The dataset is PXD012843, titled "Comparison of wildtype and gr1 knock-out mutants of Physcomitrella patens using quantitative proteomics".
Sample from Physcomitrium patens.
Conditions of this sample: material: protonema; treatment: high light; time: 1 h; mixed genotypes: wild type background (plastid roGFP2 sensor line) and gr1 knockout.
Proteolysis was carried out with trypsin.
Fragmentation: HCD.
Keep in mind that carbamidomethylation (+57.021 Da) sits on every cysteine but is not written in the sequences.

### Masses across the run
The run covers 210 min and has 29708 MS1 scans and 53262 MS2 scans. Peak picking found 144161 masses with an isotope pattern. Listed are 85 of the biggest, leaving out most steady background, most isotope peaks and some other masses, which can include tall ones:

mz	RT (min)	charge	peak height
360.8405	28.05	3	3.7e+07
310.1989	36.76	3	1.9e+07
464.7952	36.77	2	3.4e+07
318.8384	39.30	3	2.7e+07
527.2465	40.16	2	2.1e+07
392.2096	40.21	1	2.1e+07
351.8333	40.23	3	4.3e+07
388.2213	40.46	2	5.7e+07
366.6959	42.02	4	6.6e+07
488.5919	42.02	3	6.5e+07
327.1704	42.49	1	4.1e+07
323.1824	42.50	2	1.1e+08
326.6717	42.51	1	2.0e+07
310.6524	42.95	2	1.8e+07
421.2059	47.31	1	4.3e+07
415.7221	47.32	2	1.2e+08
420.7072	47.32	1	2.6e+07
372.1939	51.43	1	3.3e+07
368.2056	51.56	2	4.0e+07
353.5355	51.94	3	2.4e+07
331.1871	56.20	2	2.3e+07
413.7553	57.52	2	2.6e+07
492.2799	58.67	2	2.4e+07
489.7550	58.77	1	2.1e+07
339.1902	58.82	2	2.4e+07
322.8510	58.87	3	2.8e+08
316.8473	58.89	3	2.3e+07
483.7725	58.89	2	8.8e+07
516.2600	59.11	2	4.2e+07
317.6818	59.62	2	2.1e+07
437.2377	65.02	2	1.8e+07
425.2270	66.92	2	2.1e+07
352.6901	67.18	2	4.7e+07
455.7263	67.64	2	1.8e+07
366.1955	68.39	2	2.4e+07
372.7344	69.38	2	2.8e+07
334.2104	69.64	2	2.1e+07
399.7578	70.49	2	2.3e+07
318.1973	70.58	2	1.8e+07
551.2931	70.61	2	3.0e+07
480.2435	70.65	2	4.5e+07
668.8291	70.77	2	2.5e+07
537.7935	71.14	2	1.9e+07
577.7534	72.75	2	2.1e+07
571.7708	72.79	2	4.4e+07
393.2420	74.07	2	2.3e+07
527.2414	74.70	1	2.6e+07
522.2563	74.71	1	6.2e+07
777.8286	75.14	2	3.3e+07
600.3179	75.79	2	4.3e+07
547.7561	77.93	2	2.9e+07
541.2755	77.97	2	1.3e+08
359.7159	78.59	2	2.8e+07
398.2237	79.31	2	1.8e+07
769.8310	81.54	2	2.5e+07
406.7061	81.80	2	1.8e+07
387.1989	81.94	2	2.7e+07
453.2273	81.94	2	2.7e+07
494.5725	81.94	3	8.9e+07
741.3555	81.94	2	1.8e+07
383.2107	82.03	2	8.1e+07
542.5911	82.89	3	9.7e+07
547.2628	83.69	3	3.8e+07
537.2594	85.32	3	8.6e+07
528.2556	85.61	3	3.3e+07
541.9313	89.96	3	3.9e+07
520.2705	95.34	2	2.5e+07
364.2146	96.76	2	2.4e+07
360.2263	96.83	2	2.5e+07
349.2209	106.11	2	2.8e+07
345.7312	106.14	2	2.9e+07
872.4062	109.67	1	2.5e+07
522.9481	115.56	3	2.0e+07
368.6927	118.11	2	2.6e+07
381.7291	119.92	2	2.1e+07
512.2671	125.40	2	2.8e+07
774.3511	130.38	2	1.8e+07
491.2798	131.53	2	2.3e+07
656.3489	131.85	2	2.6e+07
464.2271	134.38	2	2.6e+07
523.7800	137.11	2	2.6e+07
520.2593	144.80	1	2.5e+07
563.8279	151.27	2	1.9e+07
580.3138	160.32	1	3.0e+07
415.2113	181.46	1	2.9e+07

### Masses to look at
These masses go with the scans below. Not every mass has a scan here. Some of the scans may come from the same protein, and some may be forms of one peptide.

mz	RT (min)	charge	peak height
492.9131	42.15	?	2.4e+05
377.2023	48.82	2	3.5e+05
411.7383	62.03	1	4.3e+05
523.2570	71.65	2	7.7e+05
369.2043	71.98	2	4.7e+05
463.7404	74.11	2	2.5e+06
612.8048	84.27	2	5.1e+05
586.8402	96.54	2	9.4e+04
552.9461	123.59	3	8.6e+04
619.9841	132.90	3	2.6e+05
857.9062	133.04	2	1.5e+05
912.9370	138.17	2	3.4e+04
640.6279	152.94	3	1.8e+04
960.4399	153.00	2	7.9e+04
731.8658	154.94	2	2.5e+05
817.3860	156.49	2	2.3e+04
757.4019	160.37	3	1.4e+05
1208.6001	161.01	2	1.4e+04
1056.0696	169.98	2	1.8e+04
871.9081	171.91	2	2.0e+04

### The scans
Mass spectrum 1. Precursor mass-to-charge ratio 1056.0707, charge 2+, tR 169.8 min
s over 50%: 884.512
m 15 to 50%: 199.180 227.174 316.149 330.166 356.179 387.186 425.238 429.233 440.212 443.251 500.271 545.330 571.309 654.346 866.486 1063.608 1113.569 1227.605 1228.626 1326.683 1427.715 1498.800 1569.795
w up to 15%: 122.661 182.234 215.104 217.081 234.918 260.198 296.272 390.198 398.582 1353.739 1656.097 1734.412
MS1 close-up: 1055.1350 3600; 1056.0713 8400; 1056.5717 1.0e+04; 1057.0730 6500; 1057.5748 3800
Explained peaks:
m/z 199.180: a2+
m/z 215.104: int. DV
m/z 217.081: int. TD
m/z 227.174: b2+
m/z 260.198: y2+
m/z 316.149: int. TDV
m/z 330.166: int. ITD
m/z 387.186: int. TDVA
m/z 425.238: b4-H2O+
m/z 429.233: int. ITDV
m/z 443.251: b4+
m/z 545.330: y5+
m/z 866.486: b9-H2O+
m/z 884.512: b9+
m/z 1113.569: y10+
m/z 1227.605: b12+
m/z 1326.683: y12+
m/z 1427.715: y13+
m/z 1498.800: y14+
m/z 1569.795: y15+
Ranking:
1. LITDVAATVNNDPEIGDLLK (high, 99%)
Protein: Alpha-1,4 glucan phosphorylase (LOC112283391, A9TAP8)

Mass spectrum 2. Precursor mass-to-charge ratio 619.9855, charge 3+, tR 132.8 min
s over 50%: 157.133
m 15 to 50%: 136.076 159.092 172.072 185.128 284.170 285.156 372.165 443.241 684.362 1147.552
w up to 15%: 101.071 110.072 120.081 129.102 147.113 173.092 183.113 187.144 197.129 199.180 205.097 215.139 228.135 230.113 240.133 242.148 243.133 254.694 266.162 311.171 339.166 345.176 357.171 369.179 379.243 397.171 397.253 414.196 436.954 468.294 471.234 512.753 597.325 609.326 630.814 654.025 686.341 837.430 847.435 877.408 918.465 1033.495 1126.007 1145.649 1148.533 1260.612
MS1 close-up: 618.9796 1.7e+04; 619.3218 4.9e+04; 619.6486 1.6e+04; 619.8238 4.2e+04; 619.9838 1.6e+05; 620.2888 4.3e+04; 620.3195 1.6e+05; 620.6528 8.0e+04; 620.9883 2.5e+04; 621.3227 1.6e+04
Explained peaks:
m/z 110.072: H immonium
m/z 129.102: y1-H2O+
m/z 136.076: Y immonium
m/z 147.113: y1+
m/z 157.133: a2+
m/z 172.072: int. GN
m/z 185.128: b2+
m/z 215.139: int. LE-CO
m/z 228.135: int. NL
m/z 242.148: b3+
m/z 243.133: int. LE
m/z 266.162: y2-H2O+
m/z 284.170: y2+
m/z 285.156: int. IGN
m/z 339.166: b4-NH3+
m/z 379.243: y3-H2O+
m/z 397.253: y3+
m/z 414.196: int. GNLE
m/z 468.294: y4+
m/z 597.325: y5+
m/z 630.814: y11++
m/z 684.362: y6+
m/z 686.341: y12-H2O++
m/z 847.435: y7+
m/z 918.465: y8+
m/z 1033.495: y9+
m/z 1147.552: y10+
m/z 1260.612: y11+
Ranking:
1. AIGNLELNDAYSEALHK (high, 99%)
Protein: Alpha-1,4 glucan phosphorylase (LOC112283391, A9TAP8)

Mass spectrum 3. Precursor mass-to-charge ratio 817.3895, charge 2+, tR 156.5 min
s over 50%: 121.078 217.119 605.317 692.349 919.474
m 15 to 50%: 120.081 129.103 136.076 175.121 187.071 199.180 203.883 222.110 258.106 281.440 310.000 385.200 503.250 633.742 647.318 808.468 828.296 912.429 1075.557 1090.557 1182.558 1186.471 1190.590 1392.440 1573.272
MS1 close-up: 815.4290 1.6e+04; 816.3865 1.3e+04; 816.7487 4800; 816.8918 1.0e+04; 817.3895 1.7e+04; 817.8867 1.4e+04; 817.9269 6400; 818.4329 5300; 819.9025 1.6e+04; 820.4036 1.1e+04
Explained peaks:
m/z 120.081: F immonium
m/z 175.121: y1+
m/z 187.071: b2+
m/z 258.106: b3+
m/z 605.317: y4+
m/z 692.349: y5+
m/z 919.474: y7+
m/z 1075.557: y9+
m/z 1190.590: y10+
Ranking:
1. ADAGEDGVNLSPWFR (fairly high, 90%)
Protein: isopentenyl-diphosphate Delta-isomerase (LOC112284088, A0A2K1LAR1)

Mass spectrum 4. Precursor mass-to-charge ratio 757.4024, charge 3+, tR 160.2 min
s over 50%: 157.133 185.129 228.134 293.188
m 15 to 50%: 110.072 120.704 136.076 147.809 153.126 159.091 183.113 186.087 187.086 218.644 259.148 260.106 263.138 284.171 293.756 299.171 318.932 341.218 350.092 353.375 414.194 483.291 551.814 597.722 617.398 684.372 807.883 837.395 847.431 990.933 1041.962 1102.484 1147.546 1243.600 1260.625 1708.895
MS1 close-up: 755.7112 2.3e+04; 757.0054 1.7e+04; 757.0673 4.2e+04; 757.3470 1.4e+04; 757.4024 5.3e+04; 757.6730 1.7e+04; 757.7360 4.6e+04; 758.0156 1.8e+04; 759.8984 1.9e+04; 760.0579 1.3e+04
Explained peaks:
m/z 110.072: H immonium
m/z 136.076: Y immonium
m/z 157.133: a2+
m/z 185.129: b2+
m/z 186.087: int. NA
m/z 228.134: int. LN
m/z 284.171: y2+
m/z 299.171: y5++
m/z 341.218: int. LLN
m/z 483.291: b5+
m/z 684.372: y6+
m/z 837.395: y15++
m/z 847.431: y7+
m/z 1147.546: y10+
m/z 1243.600: y11-NH3+
m/z 1260.625: y11+
Ranking:
1. ALLNAIGNLELNDAYSEALHK as its M+1 isotope (fairly high, 90%)
Protein: Alpha-1,4 glucan phosphorylase (LOC112283391, A9TAP8)

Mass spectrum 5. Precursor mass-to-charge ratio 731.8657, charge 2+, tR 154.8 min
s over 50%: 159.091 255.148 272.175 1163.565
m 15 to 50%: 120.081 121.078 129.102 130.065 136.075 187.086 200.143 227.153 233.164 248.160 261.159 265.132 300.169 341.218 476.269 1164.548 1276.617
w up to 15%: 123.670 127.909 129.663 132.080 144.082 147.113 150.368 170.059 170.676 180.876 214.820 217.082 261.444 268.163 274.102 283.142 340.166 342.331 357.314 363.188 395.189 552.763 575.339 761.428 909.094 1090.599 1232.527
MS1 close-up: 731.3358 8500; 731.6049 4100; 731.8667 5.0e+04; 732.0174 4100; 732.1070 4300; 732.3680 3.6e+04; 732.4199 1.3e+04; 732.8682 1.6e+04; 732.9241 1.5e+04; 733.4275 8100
Explained peaks:
m/z 129.102: y1-H2O+
m/z 147.113: y1+
m/z 159.091: W immonium
m/z 248.160: y2+
m/z 272.175: a2+
m/z 274.102: int. GSE
m/z 300.169: b2+
m/z 363.188: y3+
m/z 476.269: y4+
m/z 575.339: y5+
m/z 761.428: y6+
m/z 1163.565: y10+
m/z 1276.617: y11+
Ranking:
1. WLGSEEWVLDTK (high, 99%)
Protein: Alpha-1,4 glucan phosphorylase (LOC112283391, A9TAP8)

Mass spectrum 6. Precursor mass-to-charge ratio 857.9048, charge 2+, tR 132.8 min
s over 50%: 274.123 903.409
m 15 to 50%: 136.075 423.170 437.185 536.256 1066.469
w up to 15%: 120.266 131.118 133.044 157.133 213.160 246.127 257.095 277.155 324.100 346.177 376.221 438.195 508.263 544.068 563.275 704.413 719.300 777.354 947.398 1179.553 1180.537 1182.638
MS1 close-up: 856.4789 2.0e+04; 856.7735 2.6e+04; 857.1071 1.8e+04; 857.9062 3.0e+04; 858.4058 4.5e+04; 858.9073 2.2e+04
Explained peaks:
m/z 133.044: C(cam) immonium
m/z 136.075: Y immonium
m/z 213.160: int. VL
m/z 246.127: a2+
m/z 274.123: b2+
m/z 277.155: int. LY
m/z 324.100: int. CY
m/z 423.170: int. CYV
m/z 437.185: b3+
m/z 508.263: a4+
m/z 536.256: b4+
m/z 563.275: y5+
m/z 903.409: y9+
m/z 1066.469: y10+
m/z 1179.553: y11+
Ranking:
1. ICYVLYPGDATEEGK (fairly high, 90%)
Protein: Alpha-1,4 glucan phosphorylase (LOC112283391, A9TAP8)

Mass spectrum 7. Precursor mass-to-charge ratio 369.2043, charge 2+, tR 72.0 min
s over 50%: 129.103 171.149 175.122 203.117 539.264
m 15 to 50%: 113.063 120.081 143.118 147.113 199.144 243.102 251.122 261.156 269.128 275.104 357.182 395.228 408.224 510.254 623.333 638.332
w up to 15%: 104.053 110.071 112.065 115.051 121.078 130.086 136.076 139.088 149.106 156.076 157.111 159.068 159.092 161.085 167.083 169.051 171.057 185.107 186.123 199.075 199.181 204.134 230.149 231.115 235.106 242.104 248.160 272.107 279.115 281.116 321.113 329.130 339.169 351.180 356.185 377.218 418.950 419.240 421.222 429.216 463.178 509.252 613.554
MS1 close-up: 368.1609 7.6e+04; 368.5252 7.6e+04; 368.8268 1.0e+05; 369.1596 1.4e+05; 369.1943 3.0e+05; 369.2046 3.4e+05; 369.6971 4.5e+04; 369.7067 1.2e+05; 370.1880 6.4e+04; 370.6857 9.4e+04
Explained peaks:
m/z 104.053: M immonium
m/z 120.081: F immonium
m/z 129.103: y1-H2O+
m/z 130.086: y1-NH3+
m/z 147.113: y1+
m/z 171.149: a2+
m/z 186.123: y2-H2O+
m/z 199.144: b2+
m/z 204.134: y2+
m/z 261.156: y3+
m/z 408.224: y4+
m/z 539.264: y5+
m/z 638.332: y6+
Ranking:
1. VVMFGGK (high, 99%)
Protein: Alpha-1,4 glucan phosphorylase (LOC112283391, A9TAP8)

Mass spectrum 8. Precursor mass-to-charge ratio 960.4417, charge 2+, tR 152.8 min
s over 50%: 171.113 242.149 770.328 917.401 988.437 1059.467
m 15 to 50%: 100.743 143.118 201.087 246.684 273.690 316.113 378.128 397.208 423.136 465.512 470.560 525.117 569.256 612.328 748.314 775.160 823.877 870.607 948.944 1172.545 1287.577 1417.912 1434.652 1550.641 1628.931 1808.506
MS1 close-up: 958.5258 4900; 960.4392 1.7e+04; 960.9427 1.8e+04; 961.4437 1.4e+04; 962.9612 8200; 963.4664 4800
Explained peaks:
m/z 143.118: a2+
m/z 171.113: b2+
m/z 201.087: int. AE
m/z 242.149: b3+
m/z 316.113: int. AED
m/z 378.128: int. DFD
m/z 397.208: y3+
m/z 569.256: y5+
m/z 748.314: b7+
m/z 770.328: y7+
m/z 917.401: y8+
m/z 988.437: y9+
m/z 1059.467: y10+
m/z 1172.545: y11+
m/z 1287.577: y12+
m/z 1434.652: y13+
Ranking:
1. VAAEDFDLAAFNSGDYSK (high, 99%)
Protein: Alpha-1,4 glucan phosphorylase (LOC112283391, A9TAP8)

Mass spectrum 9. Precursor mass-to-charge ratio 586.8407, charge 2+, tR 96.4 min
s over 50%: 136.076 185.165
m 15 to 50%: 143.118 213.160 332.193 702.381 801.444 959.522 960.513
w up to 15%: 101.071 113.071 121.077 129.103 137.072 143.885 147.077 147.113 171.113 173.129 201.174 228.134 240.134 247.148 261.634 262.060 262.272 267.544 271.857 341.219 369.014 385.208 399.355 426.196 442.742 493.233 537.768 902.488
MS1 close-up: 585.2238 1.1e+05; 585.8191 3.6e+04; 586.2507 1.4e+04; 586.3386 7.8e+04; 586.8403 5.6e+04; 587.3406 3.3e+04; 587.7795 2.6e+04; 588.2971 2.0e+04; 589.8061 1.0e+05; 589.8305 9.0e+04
Explained peaks:
m/z 129.103: y1-H2O+
m/z 143.118: int. LG-CO
m/z 147.113: y1+
m/z 171.113: int. LG
m/z 185.165: a2+
m/z 213.160: b2+
m/z 228.134: int. IN
m/z 332.193: y3+
m/z 442.742: y9-H2O++
m/z 702.381: y7+
m/z 801.444: y8+
m/z 902.488: y9+
m/z 959.522: y10+
Ranking:
1. VLGTVGEAINAK as its M+1 isotope (high, 99%)
Protein: Acetyl-coenzyme A synthetase (LOC112273450, A0A2K1IW44)

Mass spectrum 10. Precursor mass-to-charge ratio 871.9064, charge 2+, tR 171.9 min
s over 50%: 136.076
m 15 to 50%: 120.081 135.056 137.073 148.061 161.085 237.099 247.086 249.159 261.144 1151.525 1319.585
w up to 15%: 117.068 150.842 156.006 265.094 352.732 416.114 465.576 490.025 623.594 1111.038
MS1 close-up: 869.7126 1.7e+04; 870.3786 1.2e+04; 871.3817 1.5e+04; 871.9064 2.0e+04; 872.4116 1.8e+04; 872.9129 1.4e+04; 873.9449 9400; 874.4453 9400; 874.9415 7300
Explained peaks:
m/z 120.081: F immonium
m/z 136.076: Y immonium
m/z 148.061: y1+
m/z 261.144: y2+
m/z 1151.525: b10+
m/z 1319.585: b12+
Ranking:
1. GDYFLVGHDFPAYIE (medium, 80%)
Protein: Alpha-1,4 glucan phosphorylase (LOC112283391, A9TAP8), if the peptide is right

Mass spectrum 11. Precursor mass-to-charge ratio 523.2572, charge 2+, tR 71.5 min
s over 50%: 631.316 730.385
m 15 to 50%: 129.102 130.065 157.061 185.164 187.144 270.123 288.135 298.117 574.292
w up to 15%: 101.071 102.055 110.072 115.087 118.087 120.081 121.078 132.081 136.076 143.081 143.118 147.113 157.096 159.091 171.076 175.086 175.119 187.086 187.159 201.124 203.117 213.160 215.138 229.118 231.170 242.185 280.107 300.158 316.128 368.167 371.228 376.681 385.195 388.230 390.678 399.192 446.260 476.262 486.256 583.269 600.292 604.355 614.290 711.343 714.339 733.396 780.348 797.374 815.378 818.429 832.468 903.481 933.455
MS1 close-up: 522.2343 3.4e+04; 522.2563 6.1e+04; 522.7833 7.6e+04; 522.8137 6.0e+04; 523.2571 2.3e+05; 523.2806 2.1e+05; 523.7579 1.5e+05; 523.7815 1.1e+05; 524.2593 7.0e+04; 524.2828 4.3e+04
Explained peaks:
m/z 102.055: a1+
m/z 159.091: W immonium
m/z 175.119: y1+
m/z 288.135: a2+
m/z 298.117: b2-H2O+
m/z 316.128: b2+
m/z 388.230: y3+
m/z 574.292: y5+
m/z 614.290: y6-NH3+
m/z 631.316: y6+
m/z 730.385: y7+
Ranking:
1. EWVGGENVR (high, 99%)
Protein: Alpha-1,4 glucan phosphorylase (LOC112283391, A9TAP8)

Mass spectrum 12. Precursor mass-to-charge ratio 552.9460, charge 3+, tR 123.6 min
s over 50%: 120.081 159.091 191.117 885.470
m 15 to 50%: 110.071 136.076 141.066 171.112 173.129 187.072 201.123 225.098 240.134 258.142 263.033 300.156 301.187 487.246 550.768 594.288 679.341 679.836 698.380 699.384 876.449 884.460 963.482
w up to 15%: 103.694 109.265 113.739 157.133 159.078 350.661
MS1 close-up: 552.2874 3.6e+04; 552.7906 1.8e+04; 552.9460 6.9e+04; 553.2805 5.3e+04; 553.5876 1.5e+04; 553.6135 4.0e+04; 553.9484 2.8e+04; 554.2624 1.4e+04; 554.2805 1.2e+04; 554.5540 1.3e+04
Explained peaks:
m/z 110.071: H immonium
m/z 120.081: F immonium
m/z 159.078: a2+
m/z 187.072: b2+
m/z 300.156: b3+
m/z 301.187: y3+
m/z 550.768: y10++
m/z 594.288: y11++
m/z 679.341: y13++
m/z 679.836: y13++ M+1
m/z 876.449: y8+
m/z 963.482: y9+
Ranking:
1. ADLAVSHSLDAEFGPK (fairly high, 90%)
Protein: Uncharacterized protein (LOC112294852, A9SDL2)

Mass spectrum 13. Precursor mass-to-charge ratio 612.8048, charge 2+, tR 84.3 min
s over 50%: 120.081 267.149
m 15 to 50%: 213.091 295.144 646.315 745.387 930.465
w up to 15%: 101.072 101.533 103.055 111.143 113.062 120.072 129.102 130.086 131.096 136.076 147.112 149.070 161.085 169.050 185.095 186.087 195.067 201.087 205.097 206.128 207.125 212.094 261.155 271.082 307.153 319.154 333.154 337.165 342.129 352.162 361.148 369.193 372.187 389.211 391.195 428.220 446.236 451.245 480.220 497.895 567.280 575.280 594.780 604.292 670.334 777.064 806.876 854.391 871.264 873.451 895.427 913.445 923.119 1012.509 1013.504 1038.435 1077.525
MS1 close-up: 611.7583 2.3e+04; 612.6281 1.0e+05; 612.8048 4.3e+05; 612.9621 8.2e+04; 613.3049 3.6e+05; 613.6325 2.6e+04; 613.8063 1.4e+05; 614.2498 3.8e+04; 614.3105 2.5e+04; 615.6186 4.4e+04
Explained peaks:
m/z 101.072: Q immonium
m/z 120.081: F immonium
m/z 129.102: y1-H2O+
m/z 130.086: y1-NH3+
m/z 147.112: y1+
m/z 186.087: int. GQ
m/z 201.087: int. AE
m/z 205.097: int. FG
m/z 261.155: y3+
m/z 267.149: a2+
m/z 295.144: b2+
m/z 333.154: int. FGQ
m/z 352.162: b3+
m/z 372.187: y4-NH3+
m/z 389.211: y4+
m/z 428.220: y9-H2O++
m/z 446.236: y5+
m/z 480.220: b4+
m/z 575.280: y6+
m/z 604.292: precursor-NH3++
m/z 646.315: y7+
m/z 745.387: y8+
m/z 873.451: y9+
m/z 913.445: y10-NH3+
m/z 930.465: y10+
m/z 1077.525: y11+
Ranking:
1. FFGQVAEGQGGK (high, 99%)
Protein: Alpha-1,4 glucan phosphorylase (LOC112283391, A9TAP8)

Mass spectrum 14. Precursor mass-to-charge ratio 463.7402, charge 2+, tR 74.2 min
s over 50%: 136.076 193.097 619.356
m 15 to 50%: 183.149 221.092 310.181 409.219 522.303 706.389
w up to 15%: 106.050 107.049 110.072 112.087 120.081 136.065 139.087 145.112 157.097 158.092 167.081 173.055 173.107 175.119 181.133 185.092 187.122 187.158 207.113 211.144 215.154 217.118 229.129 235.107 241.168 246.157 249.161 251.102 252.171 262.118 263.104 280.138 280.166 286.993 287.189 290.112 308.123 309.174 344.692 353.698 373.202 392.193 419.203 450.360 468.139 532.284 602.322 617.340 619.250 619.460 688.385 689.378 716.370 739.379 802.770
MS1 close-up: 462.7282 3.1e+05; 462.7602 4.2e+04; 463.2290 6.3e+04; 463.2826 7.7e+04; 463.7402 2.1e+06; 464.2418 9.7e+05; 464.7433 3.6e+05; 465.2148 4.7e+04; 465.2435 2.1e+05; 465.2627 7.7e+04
Explained peaks:
m/z 112.087: R-NH3 immonium
m/z 136.076: Y immonium
m/z 157.097: int. SP-CO
m/z 158.092: y1-NH3+
m/z 167.081: int. SP-H2O
m/z 175.119: y1+
m/z 183.149: int. PI-CO
m/z 185.092: int. SP
m/z 193.097: a2+
m/z 207.113: int. YA-CO
m/z 211.144: int. PI
m/z 221.092: b2+
m/z 229.129: y2-NH3+
m/z 235.107: int. YA
m/z 246.157: y2+
m/z 251.102: int. YS
m/z 290.112: b3-H2O+
m/z 308.123: b3+
m/z 310.181: y5++
m/z 344.692: y6-H2O++
m/z 353.698: y6++
m/z 392.193: y3-NH3+
m/z 409.219: y3+
m/z 522.303: y4+
m/z 619.356: y5+
m/z 706.389: y6+
Ranking:
1. GYSPIYAR (high, 99%)
Protein: Photosystem II 10 kDa polypeptide, chloroplastic (LOC112293479, A0A7I4B428)

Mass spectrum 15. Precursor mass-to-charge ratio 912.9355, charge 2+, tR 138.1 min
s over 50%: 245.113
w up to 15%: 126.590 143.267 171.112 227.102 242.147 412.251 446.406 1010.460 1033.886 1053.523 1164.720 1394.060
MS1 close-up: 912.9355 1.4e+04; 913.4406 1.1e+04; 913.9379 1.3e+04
Explained peaks:
m/z 171.112: b2+
m/z 227.102: y2-H2O+
m/z 242.147: int. IQ
m/z 245.113: y2+
m/z 412.251: b4+
m/z 1010.460: b9+
m/z 1053.523: y9+
Ranking:
1. VAIQMNDTHPTLCVPE (fairly high, 90%)
Protein: Alpha-1,4 glucan phosphorylase (LOC112283391, A9TAP8)

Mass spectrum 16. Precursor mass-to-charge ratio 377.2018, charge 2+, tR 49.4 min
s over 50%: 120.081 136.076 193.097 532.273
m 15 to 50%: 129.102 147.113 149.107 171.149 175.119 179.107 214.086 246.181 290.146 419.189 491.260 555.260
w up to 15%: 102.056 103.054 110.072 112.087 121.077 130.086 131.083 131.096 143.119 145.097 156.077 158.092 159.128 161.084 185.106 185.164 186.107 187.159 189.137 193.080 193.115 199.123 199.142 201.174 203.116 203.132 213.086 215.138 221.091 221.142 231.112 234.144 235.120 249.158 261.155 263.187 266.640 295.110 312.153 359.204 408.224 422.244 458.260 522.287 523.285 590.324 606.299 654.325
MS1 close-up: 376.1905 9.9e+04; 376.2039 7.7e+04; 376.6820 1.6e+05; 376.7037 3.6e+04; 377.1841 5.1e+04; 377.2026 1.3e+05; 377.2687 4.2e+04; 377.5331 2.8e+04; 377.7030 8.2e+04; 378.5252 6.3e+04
Relative to scan 7, the neutral mass is about 16.00 Da heavier. Shared peaks include scan 7's b2+, y1+, y3+ and y4+. Moved by the same mass: scan 7's y5+ to 555.260, y6+ to 654.325.
Explained peaks:
m/z 120.081: F immonium
m/z 129.102: y1-H2O+
m/z 130.086: y1-NH3+
m/z 147.113: y1+
m/z 171.149: a2+
m/z 199.142: b2+
m/z 261.155: y3+
m/z 408.224: y4+
m/z 491.260: y5-CH4SO+
m/z 555.260: y5+
m/z 654.325: y6+
Ranking:
1. VVM[+15.9949]FGGK (high, 99%)
Protein: Alpha-1,4 glucan phosphorylase (LOC112283391, A9TAP8)

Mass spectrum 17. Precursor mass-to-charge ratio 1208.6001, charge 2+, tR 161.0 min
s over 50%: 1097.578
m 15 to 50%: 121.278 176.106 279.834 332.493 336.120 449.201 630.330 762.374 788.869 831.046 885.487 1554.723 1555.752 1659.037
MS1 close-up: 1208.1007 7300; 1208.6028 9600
Explained peaks:
m/z 336.120: int. GYD
m/z 449.201: b4+
m/z 630.330: y7+
m/z 762.374: b7+
m/z 885.487: y10+
m/z 1097.578: y12+
m/z 1554.723: y16+
Ranking:
1. LGYDLEAVAEQEPDAALGNGGLGR as its M+1 isotope (fairly high, 90%)
Protein: Alpha-1,4 glucan phosphorylase (LOC112283391, A9TAP8)

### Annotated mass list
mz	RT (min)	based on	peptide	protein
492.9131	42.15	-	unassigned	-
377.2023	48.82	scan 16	VVM[+15.9949]FGGK	Alpha-1,4 glucan phosphorylase (A9TAP8)
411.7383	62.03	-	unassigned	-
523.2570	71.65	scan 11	EWVGGENVR	Alpha-1,4 glucan phosphorylase (A9TAP8)
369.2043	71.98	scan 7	VVMFGGK	Alpha-1,4 glucan phosphorylase (A9TAP8)
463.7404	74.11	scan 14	GYSPIYAR	Photosystem II 10 kDa polypeptide, chloroplastic (A0A7I4B428)
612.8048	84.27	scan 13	FFGQVAEGQGGK	Alpha-1,4 glucan phosphorylase (A9TAP8)
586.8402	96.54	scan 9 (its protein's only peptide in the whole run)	VLGTVGEAINAK as its M+1 isotope	Acetyl-coenzyme A synthetase (A0A2K1IW44) (rests on one peptide)
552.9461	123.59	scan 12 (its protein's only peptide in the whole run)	ADLAVSHSLDAEFGPK	Uncharacterized protein (A9SDL2) (rests on one peptide)
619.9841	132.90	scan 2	AIGNLELNDAYSEALHK	Alpha-1,4 glucan phosphorylase (A9TAP8)
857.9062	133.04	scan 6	ICYVLYPGDATEEGK	Alpha-1,4 glucan phosphorylase (A9TAP8)
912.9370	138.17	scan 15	VAIQMNDTHPTLCVPE	Alpha-1,4 glucan phosphorylase (A9TAP8)
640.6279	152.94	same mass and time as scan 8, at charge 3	VAAEDFDLAAFNSGDYSK	Alpha-1,4 glucan phosphorylase (A9TAP8)
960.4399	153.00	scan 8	VAAEDFDLAAFNSGDYSK	Alpha-1,4 glucan phosphorylase (A9TAP8)
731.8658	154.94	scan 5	WLGSEEWVLDTK	Alpha-1,4 glucan phosphorylase (A9TAP8)
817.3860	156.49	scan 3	ADAGEDGVNLSPWFR	isopentenyl-diphosphate Delta-isomerase (A0A2K1LAR1)
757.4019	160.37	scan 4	ALLNAIGNLELNDAYSEALHK as its M+1 isotope	Alpha-1,4 glucan phosphorylase (A9TAP8)
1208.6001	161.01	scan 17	LGYDLEAVAEQEPDAALGNGGLGR as its M+1 isotope	Alpha-1,4 glucan phosphorylase (A9TAP8)
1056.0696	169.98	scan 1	LITDVAATVNNDPEIGDLLK	Alpha-1,4 glucan phosphorylase (A9TAP8)
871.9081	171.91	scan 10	GDYFLVGHDFPAYIE (uncertain)	Alpha-1,4 glucan phosphorylase (A9TAP8), if the peptide is right

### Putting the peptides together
- Scans 1, 2, 4, 5, 6, 7, 8, 11, 13, 15, 16 and 17: 11 peptides of Alpha-1,4 glucan phosphorylase (LOC112283391, A9TAP8). These scans cover residues 173-217, 281-292, 294-302, 328-345, 356-370, 409-424, 642-653, 743-749 and 763-782 of its 975 residues. Scan 10 may belong here too.